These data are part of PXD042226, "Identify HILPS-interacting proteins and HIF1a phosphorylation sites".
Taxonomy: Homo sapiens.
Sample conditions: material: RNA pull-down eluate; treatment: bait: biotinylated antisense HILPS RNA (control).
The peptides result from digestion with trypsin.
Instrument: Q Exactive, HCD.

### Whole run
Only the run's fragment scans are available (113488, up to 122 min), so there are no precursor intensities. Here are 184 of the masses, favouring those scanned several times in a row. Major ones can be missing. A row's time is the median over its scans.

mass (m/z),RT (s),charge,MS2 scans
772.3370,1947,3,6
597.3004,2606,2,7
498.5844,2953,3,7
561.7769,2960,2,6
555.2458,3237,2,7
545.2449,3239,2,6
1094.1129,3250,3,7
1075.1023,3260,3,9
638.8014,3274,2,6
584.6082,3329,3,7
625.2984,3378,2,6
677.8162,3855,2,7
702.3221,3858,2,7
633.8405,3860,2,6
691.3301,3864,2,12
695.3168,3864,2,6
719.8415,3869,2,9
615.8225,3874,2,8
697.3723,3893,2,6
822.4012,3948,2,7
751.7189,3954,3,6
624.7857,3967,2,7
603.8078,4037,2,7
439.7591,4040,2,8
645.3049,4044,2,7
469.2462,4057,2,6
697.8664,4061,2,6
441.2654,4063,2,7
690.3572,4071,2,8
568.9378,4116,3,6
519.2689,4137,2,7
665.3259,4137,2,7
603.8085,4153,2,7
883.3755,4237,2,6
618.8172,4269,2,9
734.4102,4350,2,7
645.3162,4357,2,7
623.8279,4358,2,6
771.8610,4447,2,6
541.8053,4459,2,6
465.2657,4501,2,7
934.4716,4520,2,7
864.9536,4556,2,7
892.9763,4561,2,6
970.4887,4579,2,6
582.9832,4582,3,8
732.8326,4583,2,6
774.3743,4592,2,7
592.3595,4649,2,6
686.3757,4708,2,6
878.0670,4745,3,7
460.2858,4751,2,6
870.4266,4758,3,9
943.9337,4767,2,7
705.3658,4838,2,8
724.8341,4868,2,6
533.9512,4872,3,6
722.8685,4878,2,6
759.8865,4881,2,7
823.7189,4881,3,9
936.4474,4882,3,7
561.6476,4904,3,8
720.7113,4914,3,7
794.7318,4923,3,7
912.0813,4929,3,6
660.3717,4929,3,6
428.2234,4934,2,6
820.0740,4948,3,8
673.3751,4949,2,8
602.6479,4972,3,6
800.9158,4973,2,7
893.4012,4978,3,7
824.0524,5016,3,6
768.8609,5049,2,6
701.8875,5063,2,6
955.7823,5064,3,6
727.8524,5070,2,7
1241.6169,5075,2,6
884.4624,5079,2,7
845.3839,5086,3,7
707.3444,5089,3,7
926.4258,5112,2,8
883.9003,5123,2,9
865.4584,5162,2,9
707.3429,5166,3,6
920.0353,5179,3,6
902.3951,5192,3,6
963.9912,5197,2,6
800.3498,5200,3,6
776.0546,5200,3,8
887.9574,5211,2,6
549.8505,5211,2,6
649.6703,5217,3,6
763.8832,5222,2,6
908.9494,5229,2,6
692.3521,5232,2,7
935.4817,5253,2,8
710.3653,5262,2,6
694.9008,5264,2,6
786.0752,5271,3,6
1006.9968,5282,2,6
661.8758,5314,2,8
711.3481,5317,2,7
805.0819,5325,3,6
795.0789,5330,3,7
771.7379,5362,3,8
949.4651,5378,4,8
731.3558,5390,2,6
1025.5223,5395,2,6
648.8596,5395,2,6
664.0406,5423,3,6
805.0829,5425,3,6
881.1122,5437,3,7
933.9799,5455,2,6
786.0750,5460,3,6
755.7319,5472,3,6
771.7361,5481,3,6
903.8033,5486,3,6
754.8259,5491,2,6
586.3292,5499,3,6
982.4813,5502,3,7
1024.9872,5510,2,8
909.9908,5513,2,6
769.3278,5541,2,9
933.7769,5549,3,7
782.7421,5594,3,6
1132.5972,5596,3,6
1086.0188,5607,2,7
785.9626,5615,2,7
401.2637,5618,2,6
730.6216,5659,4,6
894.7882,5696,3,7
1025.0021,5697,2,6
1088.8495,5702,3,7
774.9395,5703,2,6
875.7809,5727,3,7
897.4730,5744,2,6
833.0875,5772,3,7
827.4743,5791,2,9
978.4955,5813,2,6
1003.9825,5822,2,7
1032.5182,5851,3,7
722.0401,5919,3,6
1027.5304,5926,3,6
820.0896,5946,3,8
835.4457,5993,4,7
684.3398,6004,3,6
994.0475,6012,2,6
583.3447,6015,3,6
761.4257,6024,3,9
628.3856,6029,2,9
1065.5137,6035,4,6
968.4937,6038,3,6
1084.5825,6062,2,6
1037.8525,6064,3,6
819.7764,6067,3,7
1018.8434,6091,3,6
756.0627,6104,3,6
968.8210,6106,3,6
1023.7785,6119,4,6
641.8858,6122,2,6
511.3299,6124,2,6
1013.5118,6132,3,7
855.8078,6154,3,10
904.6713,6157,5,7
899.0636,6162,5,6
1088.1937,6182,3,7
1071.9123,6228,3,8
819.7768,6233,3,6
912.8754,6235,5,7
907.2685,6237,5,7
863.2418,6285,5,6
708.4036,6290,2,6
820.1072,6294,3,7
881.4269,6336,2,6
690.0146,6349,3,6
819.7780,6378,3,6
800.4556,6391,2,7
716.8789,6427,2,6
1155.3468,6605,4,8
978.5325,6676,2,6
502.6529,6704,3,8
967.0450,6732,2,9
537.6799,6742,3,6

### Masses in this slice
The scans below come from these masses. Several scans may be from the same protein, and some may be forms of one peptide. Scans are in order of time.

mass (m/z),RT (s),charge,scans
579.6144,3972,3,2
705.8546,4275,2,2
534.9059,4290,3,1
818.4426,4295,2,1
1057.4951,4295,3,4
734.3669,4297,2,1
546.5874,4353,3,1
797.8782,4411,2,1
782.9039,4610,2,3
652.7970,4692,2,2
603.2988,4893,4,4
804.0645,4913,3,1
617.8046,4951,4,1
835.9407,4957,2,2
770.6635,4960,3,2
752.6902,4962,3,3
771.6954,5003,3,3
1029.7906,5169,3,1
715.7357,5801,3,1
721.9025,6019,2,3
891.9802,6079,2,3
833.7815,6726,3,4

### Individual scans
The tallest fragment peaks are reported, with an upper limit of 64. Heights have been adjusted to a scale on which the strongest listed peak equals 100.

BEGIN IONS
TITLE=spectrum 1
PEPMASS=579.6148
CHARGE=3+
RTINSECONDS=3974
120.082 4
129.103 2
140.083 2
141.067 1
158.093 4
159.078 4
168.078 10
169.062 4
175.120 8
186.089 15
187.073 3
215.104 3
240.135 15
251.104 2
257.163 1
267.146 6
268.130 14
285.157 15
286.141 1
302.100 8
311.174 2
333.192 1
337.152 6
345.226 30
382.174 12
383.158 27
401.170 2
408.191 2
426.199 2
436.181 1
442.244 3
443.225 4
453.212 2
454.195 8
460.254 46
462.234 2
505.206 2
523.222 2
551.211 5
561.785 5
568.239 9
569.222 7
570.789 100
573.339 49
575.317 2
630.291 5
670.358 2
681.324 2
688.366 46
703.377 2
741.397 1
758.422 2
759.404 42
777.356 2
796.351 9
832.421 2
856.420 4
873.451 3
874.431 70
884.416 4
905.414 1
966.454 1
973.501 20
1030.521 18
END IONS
Candidate sequences:
- RSEQEFQEQLESAR: fairly confident
Protein: Methylcrotonoyl-CoA carboxylase subunit alpha, mitochondrial (MCCC1, Q96RQ3)
Annotated peaks:
120.082,immonium F
158.093,y1-NH3
175.120,y1
333.192,y3
453.212,b7++
462.234,y4
575.317,y5
630.291,b5
703.377,y6
777.356,b6
832.421,y7
905.414,b7

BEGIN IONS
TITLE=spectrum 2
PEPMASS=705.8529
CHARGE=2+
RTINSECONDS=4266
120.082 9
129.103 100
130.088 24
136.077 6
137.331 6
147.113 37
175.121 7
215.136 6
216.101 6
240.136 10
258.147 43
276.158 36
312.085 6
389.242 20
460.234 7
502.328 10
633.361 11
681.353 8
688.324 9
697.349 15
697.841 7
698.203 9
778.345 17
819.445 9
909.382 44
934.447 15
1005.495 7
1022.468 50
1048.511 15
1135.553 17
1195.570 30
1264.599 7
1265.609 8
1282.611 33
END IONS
Candidate sequences:
- KSFNDDAMLIEK: confident
Protein: Methylcrotonoyl-CoA carboxylase subunit alpha, mitochondrial (MCCC1, Q96RQ3)
Annotated peaks:
120.082,immonium F
129.103,y1-H2O
130.088,y1-NH3
147.113,y1
258.147,y2-H2O
276.158,y2
389.242,y3
502.328,y4
633.361,y5
697.349,prec-NH3++
778.345,b7
819.445,y7
909.382,b8
934.447,y8
1022.468,b9
1048.511,y9
1135.553,b10
1195.570,y10
1264.599,b11
1265.609,b11 M+1
1282.611,y11

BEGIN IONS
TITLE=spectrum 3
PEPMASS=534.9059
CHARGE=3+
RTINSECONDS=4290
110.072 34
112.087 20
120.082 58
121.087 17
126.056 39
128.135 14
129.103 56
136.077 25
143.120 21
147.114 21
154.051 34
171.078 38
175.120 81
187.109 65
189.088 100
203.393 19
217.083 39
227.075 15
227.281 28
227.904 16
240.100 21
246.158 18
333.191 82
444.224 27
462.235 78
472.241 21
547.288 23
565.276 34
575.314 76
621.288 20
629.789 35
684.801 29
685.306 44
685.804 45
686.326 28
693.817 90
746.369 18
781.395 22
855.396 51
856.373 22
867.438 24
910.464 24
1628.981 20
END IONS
Against scan 1, this peptide measures about 134.13 Da lighter. Shared peaks include scan 1's y1, y3, y4 and y5.
Candidate sequences:
- SEQEFQEQLESAR, carrying a sodium ion in place of a proton (+21.982 Da) at an undetermined site: fairly confident
Protein: Methylcrotonoyl-CoA carboxylase subunit alpha, mitochondrial (MCCC1, Q96RQ3)
Annotated peaks:
112.087,immonium R-NH3
120.082,immonium F
175.120,y1
189.088,a2
217.083,b2
246.158,y2
333.191,y3
444.224,y4-H2O
462.235,y4
565.276,y9++
575.314,y5
621.288,y10-NH3++
629.789,y10++
684.801,y11-H2O++
685.306,y11-NH3++
685.804,y11-NH3++ M+1
693.817,y11++

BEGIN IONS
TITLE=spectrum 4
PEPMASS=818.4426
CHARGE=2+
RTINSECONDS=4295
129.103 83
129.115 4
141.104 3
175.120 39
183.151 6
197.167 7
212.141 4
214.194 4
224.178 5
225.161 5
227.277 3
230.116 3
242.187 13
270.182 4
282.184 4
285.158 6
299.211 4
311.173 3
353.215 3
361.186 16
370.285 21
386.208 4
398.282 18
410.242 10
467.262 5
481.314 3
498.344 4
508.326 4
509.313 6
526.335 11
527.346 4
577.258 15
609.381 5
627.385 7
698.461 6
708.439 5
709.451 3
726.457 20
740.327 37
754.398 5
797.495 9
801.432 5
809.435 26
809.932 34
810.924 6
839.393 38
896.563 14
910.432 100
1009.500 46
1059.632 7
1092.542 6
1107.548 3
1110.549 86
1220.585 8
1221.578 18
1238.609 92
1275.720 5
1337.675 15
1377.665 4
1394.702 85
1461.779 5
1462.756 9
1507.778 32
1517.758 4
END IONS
Candidate sequences:
- KLGVQTVAVYSEADR: confident
Protein: Methylcrotonoyl-CoA carboxylase subunit alpha, mitochondrial (MCCC1, Q96RQ3)
Annotated peaks:
129.115,immonium R
175.120,y1
214.194,a2
224.178,b2-H2O
225.161,b2-NH3
230.116,internal-QT
242.187,b2
270.182,internal-LGV
282.184,b3-NH3
285.158,internal-GVQ
299.211,b3
361.186,y3
370.285,a4
386.208,internal-GVQT
398.282,b4
498.344,a5
508.326,b5-H2O
509.313,b5-NH3
526.335,b5
577.258,y5
609.381,b6-H2O
627.385,b6
698.461,a7
708.439,b7-H2O
726.457,b7
740.327,y6
754.398,y14++
797.495,b8
809.435,prec-H2O++
809.932,prec-NH3++
839.393,y7
896.563,b9
910.432,y8
1009.500,y9
1059.632,b10
1092.542,y10-H2O
1110.549,y10
1220.585,y11-H2O
1221.578,y11-NH3
1238.609,y11
1337.675,y12
1377.665,y13-NH3
1394.702,y13
1461.779,b14
1507.778,y14

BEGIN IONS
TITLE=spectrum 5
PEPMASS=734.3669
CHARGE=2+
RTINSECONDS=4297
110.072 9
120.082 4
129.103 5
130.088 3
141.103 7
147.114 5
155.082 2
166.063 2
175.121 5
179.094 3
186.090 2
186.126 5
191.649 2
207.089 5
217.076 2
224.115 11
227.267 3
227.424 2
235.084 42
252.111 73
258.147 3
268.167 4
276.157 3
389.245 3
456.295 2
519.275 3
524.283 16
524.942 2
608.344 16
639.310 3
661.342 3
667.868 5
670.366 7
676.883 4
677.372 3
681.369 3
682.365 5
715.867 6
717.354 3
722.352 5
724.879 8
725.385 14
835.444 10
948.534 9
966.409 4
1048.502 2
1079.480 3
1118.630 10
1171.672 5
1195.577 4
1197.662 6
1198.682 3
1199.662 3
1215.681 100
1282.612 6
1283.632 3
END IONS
Candidate sequences:
- K[+57.0215]SFNDDAMLIEK: doubtful
- [+57.0215]-KSFNDDAMLIEK: doubtful
Localization is not certain.
Protein: Methylcrotonoyl-CoA carboxylase subunit alpha, mitochondrial (MCCC1, Q96RQ3), if the peptide is right
Annotated peaks, taking the likeliest candidate:
120.082,immonium F
129.103,y1-H2O
130.088,y1-NH3
147.114,y1
258.147,y2-H2O
276.157,y2
389.245,y3
966.409,b8
1048.502,y9
1079.480,b9
1195.577,y10
1282.612,y11

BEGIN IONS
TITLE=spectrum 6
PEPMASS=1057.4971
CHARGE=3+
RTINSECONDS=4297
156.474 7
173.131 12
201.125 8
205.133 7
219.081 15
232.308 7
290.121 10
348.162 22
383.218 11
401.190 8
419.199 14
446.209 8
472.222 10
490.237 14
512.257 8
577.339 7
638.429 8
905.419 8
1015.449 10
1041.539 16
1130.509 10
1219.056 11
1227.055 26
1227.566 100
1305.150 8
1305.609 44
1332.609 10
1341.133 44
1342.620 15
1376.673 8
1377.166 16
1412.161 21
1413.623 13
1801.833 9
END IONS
Candidate sequences:
- SIM[+15.9949]AAAGVPVVEGYHGEDQSDQC[+57.0215]LKEHAR: fairly confident
Protein: Methylcrotonoyl-CoA carboxylase subunit alpha, mitochondrial (MCCC1, Q96RQ3)
Annotated peaks:
173.131,a2
201.125,b2
219.081,internal-M[+15.9949]A
290.121,internal-M[+15.9949]AA
348.162,b3
383.218,y3
401.190,b4-H2O
419.199,b4
472.222,b5-H2O
490.237,b5
512.257,y4
1015.449,y17++
1041.539,y8
1219.056,y21-NH3++
1227.566,y21++
1305.609,y23++
1332.609,y24-NH3++
1341.133,y24++
1412.161,y26++

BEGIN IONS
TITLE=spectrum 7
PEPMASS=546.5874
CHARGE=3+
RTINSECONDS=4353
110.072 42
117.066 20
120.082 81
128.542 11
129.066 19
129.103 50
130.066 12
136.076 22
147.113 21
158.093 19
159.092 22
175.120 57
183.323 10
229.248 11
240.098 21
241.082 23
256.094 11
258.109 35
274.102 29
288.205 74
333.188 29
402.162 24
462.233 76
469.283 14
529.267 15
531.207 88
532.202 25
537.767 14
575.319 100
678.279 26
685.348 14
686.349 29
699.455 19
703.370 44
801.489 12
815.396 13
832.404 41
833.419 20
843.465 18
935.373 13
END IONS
Compared with scan 3, this peptide measures about 35.04 Da heavier. The peaks in common include that scan's y1, y3, y4 and y5.
Candidate sequences:
- [+57.0215]-SEQEFQEQLESAR: leaning
Protein: Methylcrotonoyl-CoA carboxylase subunit alpha, mitochondrial (MCCC1, Q96RQ3), if the peptide is right
Annotated peaks:
117.066,a1
120.082,immonium F
158.093,y1-NH3
175.120,y1
240.098,internal-EQ-H2O
256.094,b2-H2O
258.109,internal-EQ
274.102,b2
333.188,y3
402.162,b3
462.233,y4
531.207,b4
575.319,y5
678.279,b5
686.349,y6-NH3
703.370,y6
815.396,y7-NH3
832.404,y7
935.373,b7

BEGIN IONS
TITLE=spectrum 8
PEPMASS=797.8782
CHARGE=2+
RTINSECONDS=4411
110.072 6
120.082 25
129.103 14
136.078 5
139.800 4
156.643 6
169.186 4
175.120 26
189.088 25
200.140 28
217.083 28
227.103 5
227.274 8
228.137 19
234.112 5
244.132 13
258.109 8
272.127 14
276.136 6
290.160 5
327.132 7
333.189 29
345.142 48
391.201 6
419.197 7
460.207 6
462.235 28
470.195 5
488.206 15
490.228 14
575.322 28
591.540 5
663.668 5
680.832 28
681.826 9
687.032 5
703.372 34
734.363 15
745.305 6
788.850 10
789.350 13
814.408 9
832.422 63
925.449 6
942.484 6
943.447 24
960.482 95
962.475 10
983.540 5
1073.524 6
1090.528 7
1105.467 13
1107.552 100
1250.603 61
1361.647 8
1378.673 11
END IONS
Relative to scan 3, the neutral mass is about 7.95 Da lighter. Shared peaks include scan 3's b2, y1, y3, y4 and y5.
Candidate sequences:
- SEQE[+14.0157]FQEQLESAR: fairly confident
Protein: Methylcrotonoyl-CoA carboxylase subunit alpha, mitochondrial (MCCC1, Q96RQ3)
Annotated peaks:
120.082,immonium F
175.120,y1
189.088,a2
217.083,b2
244.132,internal-QE[+14.0157]-CO
258.109,internal-EQ
272.127,internal-QE[+14.0157]
276.136,internal-FQ
327.132,b3-H2O
333.189,y3
345.142,b3
419.197,internal-QE[+14.0157]F
460.207,a4
462.235,y4
470.195,b4-H2O
488.206,b4
575.322,y5
680.832,y11-H2O++
703.372,y6
814.408,y7-H2O
832.422,y7
942.484,y8-H2O
943.447,y8-NH3
960.482,y8
1090.528,y9-NH3
1107.552,y9
1250.603,y10
1361.647,y11-NH3
1378.673,y11

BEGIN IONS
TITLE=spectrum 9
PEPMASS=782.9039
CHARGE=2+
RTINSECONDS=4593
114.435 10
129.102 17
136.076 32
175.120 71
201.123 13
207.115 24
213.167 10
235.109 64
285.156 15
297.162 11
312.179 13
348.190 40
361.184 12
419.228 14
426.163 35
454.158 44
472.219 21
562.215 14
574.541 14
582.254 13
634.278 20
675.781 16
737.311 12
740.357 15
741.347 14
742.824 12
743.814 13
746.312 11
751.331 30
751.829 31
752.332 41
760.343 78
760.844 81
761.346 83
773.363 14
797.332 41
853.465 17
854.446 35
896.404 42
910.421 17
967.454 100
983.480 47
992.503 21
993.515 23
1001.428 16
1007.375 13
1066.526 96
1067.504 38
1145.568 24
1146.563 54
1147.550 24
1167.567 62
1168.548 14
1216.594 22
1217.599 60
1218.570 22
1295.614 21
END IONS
Candidate sequences:
- LGVQTVAVYSE[+57.0215]ADR: leaning
Protein: Methylcrotonoyl-CoA carboxylase subunit alpha, mitochondrial (MCCC1, Q96RQ3), if the peptide is right
Annotated peaks:
136.076,immonium Y
175.120,y1
285.156,internal-GVQ
361.184,y3
634.278,y5
797.332,y6
896.404,y7
967.454,y8
1066.526,y9
1167.567,y10
1295.614,y11

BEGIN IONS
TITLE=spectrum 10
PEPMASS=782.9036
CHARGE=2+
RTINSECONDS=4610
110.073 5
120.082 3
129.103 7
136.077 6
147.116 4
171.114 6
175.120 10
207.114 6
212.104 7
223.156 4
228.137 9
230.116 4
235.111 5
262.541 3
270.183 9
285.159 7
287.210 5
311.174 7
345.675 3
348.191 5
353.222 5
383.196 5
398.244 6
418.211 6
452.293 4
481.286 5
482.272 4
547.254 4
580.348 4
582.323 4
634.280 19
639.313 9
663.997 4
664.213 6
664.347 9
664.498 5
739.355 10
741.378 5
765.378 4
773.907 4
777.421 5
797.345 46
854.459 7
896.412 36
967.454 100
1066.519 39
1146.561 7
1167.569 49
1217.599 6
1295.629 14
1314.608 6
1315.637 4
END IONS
Candidate sequences:
- LGVQTVAVYSEAD[+57.0215]R: leaning
- LGVQTVAVYSE[+57.0215]ADR: doubtful
Localization is not certain.
Protein: Methylcrotonoyl-CoA carboxylase subunit alpha, mitochondrial (MCCC1, Q96RQ3), if the peptide is right
Annotated peaks, taking the likeliest candidate:
136.077,immonium Y
171.114,b2
175.120,y1
212.104,internal-QT-H2O
228.137,internal-VQ
230.116,internal-QT
270.183,b3
285.159,internal-GVQ
398.244,b4
418.211,y3
481.286,b5-H2O
482.272,b5-NH3
547.254,y4
580.348,b6-H2O
634.280,y5
639.313,y11-H2O++
773.907,prec-H2O++
797.345,y6
896.412,y7
967.454,y8
1066.519,y9
1167.569,y10
1295.629,y11

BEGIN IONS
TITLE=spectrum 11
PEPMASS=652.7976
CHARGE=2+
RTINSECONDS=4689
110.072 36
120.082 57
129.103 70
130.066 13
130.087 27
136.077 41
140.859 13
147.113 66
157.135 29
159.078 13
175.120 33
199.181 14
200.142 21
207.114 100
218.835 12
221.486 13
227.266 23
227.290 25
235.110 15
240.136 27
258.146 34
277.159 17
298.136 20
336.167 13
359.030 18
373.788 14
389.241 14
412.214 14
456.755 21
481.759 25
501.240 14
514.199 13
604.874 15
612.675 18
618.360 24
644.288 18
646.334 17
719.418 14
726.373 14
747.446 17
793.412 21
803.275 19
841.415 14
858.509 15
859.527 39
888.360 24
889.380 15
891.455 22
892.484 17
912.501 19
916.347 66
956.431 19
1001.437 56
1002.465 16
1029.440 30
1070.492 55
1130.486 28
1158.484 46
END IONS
Against scan 2, the neutral mass is about 106.11 Da lighter. The peaks in common include that scan's y1 and y3. Moved by the same mass: scan 2's b8 to 803.275 (b7 here), b9 to 916.347 (b8 here), b10 to 1029.440 (b9 here), b11 to 1158.484 (b10 here).
Candidate sequences:
- SFNDDAMLIEK + a sodium ion in place of a proton (+21.982 Da) (site open): fairly confident
Protein: Methylcrotonoyl-CoA carboxylase subunit alpha, mitochondrial (MCCC1, Q96RQ3)
Annotated peaks:
120.082,immonium F
129.103,y1-H2O
130.087,y1-NH3
147.113,y1
207.114,a2
235.110,b2
258.146,y2-H2O
389.241,y3
412.214,y7-H2O++
644.288,prec-NH3++
803.275,b7
841.415,y7
888.360,a8
916.347,b8
956.431,y8
1001.437,a9
1029.440,b9
1070.492,y9
1130.486,a10
1158.484,b10

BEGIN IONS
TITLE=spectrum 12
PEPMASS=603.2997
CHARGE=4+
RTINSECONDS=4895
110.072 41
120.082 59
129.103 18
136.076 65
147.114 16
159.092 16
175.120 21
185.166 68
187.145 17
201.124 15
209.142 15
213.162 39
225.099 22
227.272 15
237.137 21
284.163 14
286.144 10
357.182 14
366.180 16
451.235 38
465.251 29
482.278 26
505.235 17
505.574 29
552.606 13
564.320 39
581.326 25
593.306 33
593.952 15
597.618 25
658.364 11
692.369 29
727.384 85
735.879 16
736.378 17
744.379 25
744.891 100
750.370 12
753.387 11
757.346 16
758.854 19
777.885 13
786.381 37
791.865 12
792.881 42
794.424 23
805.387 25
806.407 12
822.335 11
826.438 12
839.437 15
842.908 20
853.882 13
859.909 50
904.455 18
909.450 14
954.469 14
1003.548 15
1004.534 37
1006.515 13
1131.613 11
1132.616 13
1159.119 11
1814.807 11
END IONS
Candidate sequences:
- HVEVQVFGDHH[+57.0215]GNAVYLFER: doubtful
- HVEVQVFGDH[+57.0215]HGNAVYLFER: doubtful
- HVEVQVFGD[+57.0215]HHGNAVYLFER: doubtful
Localization is not certain.
Protein: Methylcrotonoyl-CoA carboxylase subunit alpha, mitochondrial (MCCC1, Q96RQ3), if the peptide is right
Annotated peaks, taking the likeliest candidate:
110.072,immonium H
120.082,immonium F
136.076,immonium Y
175.120,y1
209.142,a2
237.137,b2
357.182,internal-EVQ
366.180,b3
451.235,y3
465.251,b4
505.235,b13+++
505.574,y12+++
564.320,y4
593.306,b5
692.369,b6
727.384,y5
757.346,b13++
786.381,y13++
792.881,b14++
826.438,y6
839.437,b7
859.909,y14++
909.450,y15++

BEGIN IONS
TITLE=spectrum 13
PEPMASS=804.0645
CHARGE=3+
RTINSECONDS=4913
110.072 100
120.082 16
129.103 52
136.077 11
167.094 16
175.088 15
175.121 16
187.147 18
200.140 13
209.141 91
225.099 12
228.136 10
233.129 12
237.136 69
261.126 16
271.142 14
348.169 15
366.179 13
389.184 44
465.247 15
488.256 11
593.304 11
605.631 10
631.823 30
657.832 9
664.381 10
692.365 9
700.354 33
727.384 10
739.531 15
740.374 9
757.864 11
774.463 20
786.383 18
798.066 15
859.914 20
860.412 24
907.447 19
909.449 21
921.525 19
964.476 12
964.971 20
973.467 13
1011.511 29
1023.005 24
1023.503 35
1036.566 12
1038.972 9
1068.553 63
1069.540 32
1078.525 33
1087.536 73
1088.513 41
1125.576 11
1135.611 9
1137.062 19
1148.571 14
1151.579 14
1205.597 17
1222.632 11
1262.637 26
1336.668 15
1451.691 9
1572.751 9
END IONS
Candidate sequences:
- HVEVQVFGDHH[+57.0215]GNAVYLFER: tentative
Protein: Methylcrotonoyl-CoA carboxylase subunit alpha, mitochondrial (MCCC1, Q96RQ3), if the peptide is right
Annotated peaks:
110.072,immonium H
120.082,immonium F
136.077,immonium Y
175.121,y1
200.140,internal-VQ-CO
209.141,a2
228.136,internal-VQ
233.129,b4++
237.136,b2
348.169,b3-H2O
366.179,b3
465.247,b4
593.304,b5
631.823,y10++
664.381,a6
692.365,b6
700.354,y11++
727.384,y5
757.864,y12++
786.383,y13++
798.066,prec-H2O+++
859.914,y14++
860.412,y14++ M+1
909.449,y15++
964.476,y16-H2O++
964.971,y16-NH3++
973.467,y16++
1011.511,y8
1023.005,y17++
1023.503,y17++ M+1
1068.553,y9
1078.525,y18-H2O++
1087.536,y18++
1137.062,y19++
1148.571,b10
1205.597,prec++
1262.637,y10

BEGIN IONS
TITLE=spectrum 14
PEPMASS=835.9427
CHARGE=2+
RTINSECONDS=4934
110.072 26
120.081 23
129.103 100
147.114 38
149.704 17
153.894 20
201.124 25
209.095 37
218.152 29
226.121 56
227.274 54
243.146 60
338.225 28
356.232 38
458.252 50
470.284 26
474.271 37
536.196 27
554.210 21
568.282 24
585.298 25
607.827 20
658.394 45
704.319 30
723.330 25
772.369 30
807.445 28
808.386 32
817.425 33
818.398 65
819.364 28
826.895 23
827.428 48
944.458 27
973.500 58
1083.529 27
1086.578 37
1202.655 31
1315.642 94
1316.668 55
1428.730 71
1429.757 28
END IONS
Candidate sequences:
- NKLNDLEE[+57.0215]ALQQAK: tentative
- NKLNDLE[+57.0215]EALQQAK: doubtful
Localization is not certain.
Protein: Keratin, type II cytoskeletal 2 epidermal (KRT2, P35908) (or a close relative), a common contaminant, if the peptide is right
Annotated peaks, taking the likeliest candidate:
129.103,y1-H2O
147.114,y1
201.124,y2-NH3
218.152,y2
226.121,b2-NH3
243.146,b2
338.225,b3-H2O
356.232,b3
474.271,y4
568.282,b5-NH3
585.298,b5
658.394,y6
827.428,b7
973.500,y8
1086.578,y9
1315.642,y11
1428.730,y12

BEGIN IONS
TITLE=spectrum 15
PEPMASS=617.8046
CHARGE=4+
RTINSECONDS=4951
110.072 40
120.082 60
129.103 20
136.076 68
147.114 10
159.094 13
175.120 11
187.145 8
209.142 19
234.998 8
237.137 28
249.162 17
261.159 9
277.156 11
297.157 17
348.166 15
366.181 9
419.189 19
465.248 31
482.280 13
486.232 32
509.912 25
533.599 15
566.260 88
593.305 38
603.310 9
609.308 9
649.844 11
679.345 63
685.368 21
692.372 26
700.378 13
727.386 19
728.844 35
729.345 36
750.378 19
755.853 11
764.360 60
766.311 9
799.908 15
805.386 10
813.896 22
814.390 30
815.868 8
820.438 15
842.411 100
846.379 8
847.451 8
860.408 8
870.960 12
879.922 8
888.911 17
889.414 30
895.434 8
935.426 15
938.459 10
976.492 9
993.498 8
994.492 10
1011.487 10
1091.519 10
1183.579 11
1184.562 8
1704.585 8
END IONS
Candidate sequences:
- HVEVQVFGDHHGNAVYLFERD: confident
Protein: Methylcrotonoyl-CoA carboxylase subunit alpha, mitochondrial (MCCC1, Q96RQ3)
Annotated peaks:
110.072,immonium H
120.082,immonium F
136.076,immonium Y
209.142,a2
237.137,b2
249.162,internal-YL-CO
261.159,internal-LF
277.156,internal-YL
297.157,b5++
348.166,b3-H2O
366.181,b3
419.189,y3
465.248,b4
486.232,b13+++
509.912,b14+++
566.260,y4
593.305,b5
679.345,y5
692.372,b6
728.844,b13++
729.345,y12++
755.853,b14-NH3++
764.360,b14++
805.386,b15-NH3++
813.896,b15++
842.411,y6
888.911,y15++
889.414,y15++ M+1
895.434,b16++
938.459,y16++
993.498,b9-H2O
994.492,y8-H2O
1011.487,b9
1183.579,y10

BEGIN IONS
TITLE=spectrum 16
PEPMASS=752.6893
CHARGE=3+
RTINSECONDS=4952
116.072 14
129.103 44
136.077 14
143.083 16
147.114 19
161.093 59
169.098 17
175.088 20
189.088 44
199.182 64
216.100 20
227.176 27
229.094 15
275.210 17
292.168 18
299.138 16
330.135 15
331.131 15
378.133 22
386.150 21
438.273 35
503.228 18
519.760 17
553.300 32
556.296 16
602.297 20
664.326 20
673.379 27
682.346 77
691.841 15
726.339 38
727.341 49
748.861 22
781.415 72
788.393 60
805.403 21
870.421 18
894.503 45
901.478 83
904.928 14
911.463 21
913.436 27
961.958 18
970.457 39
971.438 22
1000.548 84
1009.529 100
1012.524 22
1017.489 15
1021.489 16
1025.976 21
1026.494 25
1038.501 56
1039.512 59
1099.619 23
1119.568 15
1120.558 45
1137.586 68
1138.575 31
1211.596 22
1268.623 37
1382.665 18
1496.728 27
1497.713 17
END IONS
Candidate sequences:
- TSQNSELNNMQDLVEDYKK: confident
Protein: Keratin, type II cytoskeletal 2 epidermal (KRT2, P35908) (or a close relative), a common contaminant
Annotated peaks:
129.103,y1-H2O
136.077,immonium Y
147.114,y1
161.093,a2
189.088,b2
216.100,internal-SQ
229.094,internal-NN
275.210,y2
292.168,internal-YK
299.138,b3-H2O
438.273,y3
553.300,y4
664.326,y5-H2O
682.346,y5
691.841,y11++
748.861,y12++
781.415,y6
805.403,y13++
894.503,y7
904.928,y15-NH3++
913.436,y15++
961.958,y16-NH3++
970.457,y16++
1009.529,y8
1025.976,y17-NH3++
1119.568,y9-H2O
1120.558,y9-NH3
1137.586,y9
1268.623,y10
1382.665,y11
1496.728,y12

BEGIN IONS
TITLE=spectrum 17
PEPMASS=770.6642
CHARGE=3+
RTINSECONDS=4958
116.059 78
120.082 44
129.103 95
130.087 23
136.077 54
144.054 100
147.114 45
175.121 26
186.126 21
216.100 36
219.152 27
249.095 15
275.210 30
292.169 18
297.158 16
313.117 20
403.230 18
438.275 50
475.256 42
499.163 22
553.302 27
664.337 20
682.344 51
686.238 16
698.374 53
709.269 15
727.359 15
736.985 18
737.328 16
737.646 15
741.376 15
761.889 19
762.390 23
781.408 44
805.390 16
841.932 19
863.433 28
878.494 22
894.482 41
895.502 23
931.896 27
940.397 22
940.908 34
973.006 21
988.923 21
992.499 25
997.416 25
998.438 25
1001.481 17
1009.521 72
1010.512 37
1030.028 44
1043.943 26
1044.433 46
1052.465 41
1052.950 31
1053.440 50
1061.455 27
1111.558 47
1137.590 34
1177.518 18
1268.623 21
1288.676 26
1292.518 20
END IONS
Relative to scan 16, the neutral mass is about 53.92 Da heavier. Recurring here: that scan's y1, y2, y3, y4, y5, y6, y8 and y9. Shifted by that mass, divided by the ion's charge: scan 16's y15++ to 940.397, y16++ to 997.416.
Candidate sequences:
- TSQNSELNNM[+15.9949]QDLVEDYKK, carrying a calcium ion in place of two protons (+37.947 Da) at an undetermined site: fairly confident
Protein: Keratin, type II cytoskeletal 2 epidermal (KRT2, P35908) (or a close relative), a common contaminant
Annotated peaks:
129.103,y1-H2O
130.087,y1-NH3
136.077,immonium Y
147.114,y1
275.210,y2
438.275,y3
553.302,y4
664.337,y5-H2O
682.344,y5
736.985,y18+++
781.408,y6
894.482,y7
931.896,y15-NH3++
940.397,y15++
988.923,y16-NH3++
992.499,y8-NH3
997.416,y16++
1009.521,y8
1052.465,y17-H2O++
1052.950,y17-NH3++
1061.455,y17++
1137.590,y9

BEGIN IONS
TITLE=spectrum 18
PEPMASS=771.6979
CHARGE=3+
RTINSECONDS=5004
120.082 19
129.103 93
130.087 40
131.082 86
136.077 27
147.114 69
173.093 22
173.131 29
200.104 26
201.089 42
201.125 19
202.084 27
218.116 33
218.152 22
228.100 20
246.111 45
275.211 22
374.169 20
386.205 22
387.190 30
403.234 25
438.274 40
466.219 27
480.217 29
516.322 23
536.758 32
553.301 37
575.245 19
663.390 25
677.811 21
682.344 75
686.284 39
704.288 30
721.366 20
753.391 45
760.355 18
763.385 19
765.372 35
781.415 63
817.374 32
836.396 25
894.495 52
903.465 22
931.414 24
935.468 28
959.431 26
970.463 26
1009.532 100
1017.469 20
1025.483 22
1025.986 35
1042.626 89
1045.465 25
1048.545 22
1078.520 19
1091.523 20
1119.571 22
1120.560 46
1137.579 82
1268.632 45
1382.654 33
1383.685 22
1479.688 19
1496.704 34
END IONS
Against scan 16, this peptide measures about 57.03 Da heavier. Shared peaks include scan 16's y6, y7, y8, y9, y10, y11, y12 and y16++. Shifted by that mass: scan 16's b2 to 246.111.
Candidate sequences:
- [+57.0215]-TSQNSELNNMQDLVEDYKK: leaning
Protein: Keratin, type II cytoskeletal 2 epidermal (KRT2, P35908) (or a close relative), a common contaminant, if the peptide is right
Annotated peaks:
129.103,y1-H2O
130.087,y1-NH3
131.082,a1
136.077,immonium Y
147.114,y1
202.084,internal-NS
218.116,a2
228.100,b2-H2O
246.111,b2
275.211,y2
374.169,b3
438.274,y3
553.301,y4
575.245,b5
682.344,y5
686.284,b6-H2O
704.288,b6
781.415,y6
817.374,b7
894.495,y7
931.414,b8
970.463,y16++
1009.532,y8
1017.469,a9
1025.483,y17-H2O++
1025.986,y17-NH3++
1045.465,b9
1119.571,y9-H2O
1120.560,y9-NH3
1137.579,y9
1268.632,y10
1382.654,y11
1479.688,y12-NH3
1496.704,y12

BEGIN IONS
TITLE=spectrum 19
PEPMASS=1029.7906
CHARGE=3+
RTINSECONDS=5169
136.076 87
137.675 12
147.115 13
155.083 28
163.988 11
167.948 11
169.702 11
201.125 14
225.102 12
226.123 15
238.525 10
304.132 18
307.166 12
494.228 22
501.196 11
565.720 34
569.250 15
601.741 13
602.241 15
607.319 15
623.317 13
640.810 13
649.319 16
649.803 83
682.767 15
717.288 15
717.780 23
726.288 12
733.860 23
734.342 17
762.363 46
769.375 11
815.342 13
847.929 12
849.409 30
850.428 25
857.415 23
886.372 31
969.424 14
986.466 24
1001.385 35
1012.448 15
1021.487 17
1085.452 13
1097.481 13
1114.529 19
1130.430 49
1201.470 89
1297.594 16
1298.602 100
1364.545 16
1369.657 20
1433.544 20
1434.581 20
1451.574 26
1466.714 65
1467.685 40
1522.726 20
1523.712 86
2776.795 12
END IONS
Candidate sequences:
- NSMHVDMADEAYSIGPAPSQQ[+0.9840]SYLSMEK: fairly confident
Protein: Methylcrotonoyl-CoA carboxylase subunit alpha, mitochondrial (MCCC1, Q96RQ3)
Annotated peaks:
136.076,immonium Y
147.115,y1
155.083,internal-GP
201.125,internal-SI
226.123,internal-GPA
494.228,y4
501.196,b9++
565.720,b10++
569.250,b5
607.319,y5
640.810,y11-H2O++
649.803,y11++
682.767,b12++
717.288,b13-H2O++
717.780,b13-NH3++
726.288,b13++
733.860,y13++
762.363,y14++
857.415,y7
886.372,b17-H2O++
969.424,y8-NH3
986.466,y8
1001.385,b9
1097.481,y9-NH3
1114.529,y9
1130.430,b10
1201.470,b11
1297.594,b24++
1298.602,y11
1364.545,b12
1369.657,y12
1433.544,b13-H2O
1451.574,b13
1466.714,y13
1523.712,y14

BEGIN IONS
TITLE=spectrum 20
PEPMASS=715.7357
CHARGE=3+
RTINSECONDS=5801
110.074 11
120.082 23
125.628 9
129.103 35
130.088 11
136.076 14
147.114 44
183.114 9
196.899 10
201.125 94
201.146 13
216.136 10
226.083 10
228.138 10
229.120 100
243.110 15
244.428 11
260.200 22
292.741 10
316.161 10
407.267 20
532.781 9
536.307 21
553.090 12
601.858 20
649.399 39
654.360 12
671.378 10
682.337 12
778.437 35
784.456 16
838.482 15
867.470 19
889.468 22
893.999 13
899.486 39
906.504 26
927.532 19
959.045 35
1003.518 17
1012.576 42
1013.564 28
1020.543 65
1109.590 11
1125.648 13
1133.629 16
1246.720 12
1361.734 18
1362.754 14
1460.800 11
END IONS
Candidate sequences:
- VELQSKVDLLNQEIEFLK: confident
Protein: Keratin, type II cytoskeletal 2 epidermal (KRT2, P35908) (or a close relative), a common contaminant
Annotated peaks:
120.082,immonium F
129.103,y1-H2O
130.088,y1-NH3
147.114,y1
201.125,a2
216.136,internal-SK
228.138,internal-LN
229.120,b2
243.110,internal-NQ
260.200,y2
407.267,y3
536.307,y4
649.399,y5
778.437,y6
784.456,b7
838.482,y14++
889.468,y7-NH3
893.999,y15-NH3++
899.486,b8
906.504,y7
959.045,y16++
1003.518,y8-NH3
1012.576,b9
1020.543,y8
1125.648,b10
1133.629,y9
1246.720,y10
1361.734,y11
1460.800,y12

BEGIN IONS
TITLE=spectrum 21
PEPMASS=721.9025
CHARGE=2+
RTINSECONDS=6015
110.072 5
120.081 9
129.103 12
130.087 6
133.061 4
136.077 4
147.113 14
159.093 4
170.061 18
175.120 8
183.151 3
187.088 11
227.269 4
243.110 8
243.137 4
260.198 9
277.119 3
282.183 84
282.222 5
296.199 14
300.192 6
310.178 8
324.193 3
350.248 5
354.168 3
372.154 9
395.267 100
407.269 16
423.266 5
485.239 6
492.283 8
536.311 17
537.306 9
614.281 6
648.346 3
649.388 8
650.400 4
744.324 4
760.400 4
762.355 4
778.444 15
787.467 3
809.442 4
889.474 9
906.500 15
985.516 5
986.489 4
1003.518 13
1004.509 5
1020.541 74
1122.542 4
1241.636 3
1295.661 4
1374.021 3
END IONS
Against scan 20, the neutral mass is about 702.39 Da lighter. Shared peaks include scan 20's y1, y2, y3, y4, y5, y6, y7 and y8. Moved by the same mass: that scan's b9 to 310.178 (b3 here).
Candidate sequences:
- VD[-18.0106]LLNQEIEFLK: fairly confident
Protein: Keratin, type II cytoskeletal 2 epidermal (KRT2, P35908) (or a close relative), a common contaminant
Annotated peaks:
120.081,immonium F
129.103,y1-H2O
130.087,y1-NH3
147.113,y1
243.110,internal-NQ
243.137,internal-EI
260.198,y2
277.119,internal-EF
282.183,a3
310.178,b3
324.193,internal-D[-18.0106]LL
372.154,internal-NQE
395.267,a4
407.269,y3
423.266,b4
485.239,internal-LNQE
536.311,y4
537.306,b5
648.346,b6-NH3
649.388,y5
778.444,y6
889.474,b8-H2O
906.500,y7
1003.518,y8-NH3
1020.541,y8

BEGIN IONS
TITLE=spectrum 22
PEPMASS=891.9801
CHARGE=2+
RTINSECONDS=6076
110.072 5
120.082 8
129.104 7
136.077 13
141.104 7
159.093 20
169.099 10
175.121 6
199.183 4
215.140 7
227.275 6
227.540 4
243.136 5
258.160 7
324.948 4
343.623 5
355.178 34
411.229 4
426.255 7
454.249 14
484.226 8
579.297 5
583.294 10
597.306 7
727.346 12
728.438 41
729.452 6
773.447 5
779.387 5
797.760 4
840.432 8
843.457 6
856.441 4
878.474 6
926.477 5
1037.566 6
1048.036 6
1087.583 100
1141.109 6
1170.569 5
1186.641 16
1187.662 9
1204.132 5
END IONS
Candidate sequences:
- EIPAWVPFDPAAQITK: fairly confident
Protein: Zinc-alpha-2-glycoprotein (AZGP1, P25311)
Annotated peaks:
120.082,immonium F
129.104,y1-H2O
141.104,internal-PA-CO
159.093,immonium W
169.099,internal-PA
215.140,a2
243.136,b2
355.178,internal-PAW
411.229,b4
454.249,internal-PAWV
579.297,b5-H2O
597.306,b5
728.438,y7
843.457,y8
1087.583,y10
1186.641,y11

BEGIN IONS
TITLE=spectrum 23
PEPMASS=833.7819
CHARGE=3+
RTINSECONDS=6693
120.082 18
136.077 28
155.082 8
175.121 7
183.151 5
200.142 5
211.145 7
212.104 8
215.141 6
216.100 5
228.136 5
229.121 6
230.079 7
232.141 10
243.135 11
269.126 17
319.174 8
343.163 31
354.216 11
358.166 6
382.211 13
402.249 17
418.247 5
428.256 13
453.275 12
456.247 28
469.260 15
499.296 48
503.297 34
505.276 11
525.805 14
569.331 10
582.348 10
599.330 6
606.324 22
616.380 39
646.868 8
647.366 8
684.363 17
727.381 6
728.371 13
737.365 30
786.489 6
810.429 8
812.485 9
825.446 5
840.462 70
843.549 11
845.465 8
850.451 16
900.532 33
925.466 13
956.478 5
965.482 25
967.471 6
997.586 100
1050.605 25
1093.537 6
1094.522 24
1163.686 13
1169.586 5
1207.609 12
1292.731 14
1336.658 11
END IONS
Candidate sequences:
- [+57.0215]-IKERPALNAQGGIYVINPEM[+15.9949]GR: doubtful
- IKE[+57.0215]RPALNAQGGIYVINPEM[+15.9949]GR: doubtful
- IK[+57.0215]ERPALNAQGGIYVINPEM[+15.9949]GR: doubtful
Localization is not certain.
Protein: Microfibril-associated glycoprotein 3 (MFAP3, P55082), if the peptide is right
Annotated peaks, taking the likeliest candidate:
136.077,immonium Y
175.121,y1
232.141,y2
428.256,b3
525.805,b9++
646.868,b12++
647.366,b12++ M+1
825.446,b15-H2O++
1050.605,b9
1094.522,y9
1207.609,y10
1292.731,b12

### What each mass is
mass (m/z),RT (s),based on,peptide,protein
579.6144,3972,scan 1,RSEQEFQEQLESAR,MCCC1
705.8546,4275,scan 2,KSFNDDAMLIEK,MCCC1
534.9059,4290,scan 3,"SEQEFQEQLESAR plus a sodium ion in place of a proton (+21.982 Da), site not determined",MCCC1
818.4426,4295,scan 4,KLGVQTVAVYSEADR,MCCC1
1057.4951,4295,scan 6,SIM[+15.9949]AAAGVPVVEGYHGEDQSDQC[+57.0215]LKEHAR,MCCC1
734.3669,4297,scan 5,K[+57.0215]SFNDDAMLIEK (only a guess),"MCCC1, if the peptide is right"
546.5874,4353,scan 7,[+57.0215]-SEQEFQEQLESAR (uncertain),"MCCC1, if the peptide is right"
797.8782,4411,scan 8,SEQE[+14.0157]FQEQLESAR,MCCC1
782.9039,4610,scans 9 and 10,LGVQTVAVYSE[+57.0215]ADR (uncertain),"MCCC1, if the peptide is right"
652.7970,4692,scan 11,"SFNDDAMLIEK, carrying a sodium ion in place of a proton (+21.982 Da) at an undetermined site",MCCC1
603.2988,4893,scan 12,HVEVQVFGDHH[+57.0215]GNAVYLFER (only a guess),"MCCC1, if the peptide is right"
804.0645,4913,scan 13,HVEVQVFGDHH[+57.0215]GNAVYLFER (uncertain),"MCCC1, if the peptide is right"
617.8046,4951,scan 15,HVEVQVFGDHHGNAVYLFERD,MCCC1
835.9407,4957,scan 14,NKLNDLEE[+57.0215]ALQQAK (uncertain),"KRT2 (or a close relative), a contaminant, if the peptide is right"
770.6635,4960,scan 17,TSQNSELNNM[+15.9949]QDLVEDYKK + a calcium ion in place of two protons (+37.947 Da) (site open),"KRT2 (or a close relative), a contaminant"
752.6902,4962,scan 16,TSQNSELNNMQDLVEDYKK,"KRT2 (or a close relative), a contaminant"
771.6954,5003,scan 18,[+57.0215]-TSQNSELNNMQDLVEDYKK (uncertain),"KRT2 (or a close relative), a contaminant, if the peptide is right"
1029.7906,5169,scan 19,NSMHVDMADEAYSIGPAPSQQ[+0.9840]SYLSMEK,MCCC1
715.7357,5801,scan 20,VELQSKVDLLNQEIEFLK,"KRT2 (or a close relative), a contaminant"
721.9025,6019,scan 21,VD[-18.0106]LLNQEIEFLK,"KRT2 (or a close relative), a contaminant"
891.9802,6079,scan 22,EIPAWVPFDPAAQITK,AZGP1
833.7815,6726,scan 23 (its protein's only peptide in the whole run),[+57.0215]-IKERPALNAQGGIYVINPEM[+15.9949]GR (only a guess),"MFAP3, if the peptide is right (rests on one peptide)"

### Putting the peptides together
- Scans 1, 2, 3, 4, 6, 8, 11, 15 and 19: 8 peptides of Methylcrotonoyl-CoA carboxylase subunit alpha, mitochondrial (MCCC1, Q96RQ3). These scans cover residues 70-112, 168-196, 219-232, 237-248 and 255-275 of its 725 residues. Scans 5, 7, 9, 10, 12 and 13 may belong here too.
- Scans 16, 17, 20 and 21: 3 peptides of Keratin, type II cytoskeletal 2 epidermal (KRT2, P35908), a common contaminant. These scans cover residues 248-266 and 297-314 of its 639 residues. Scans 14 and 18 may belong here too.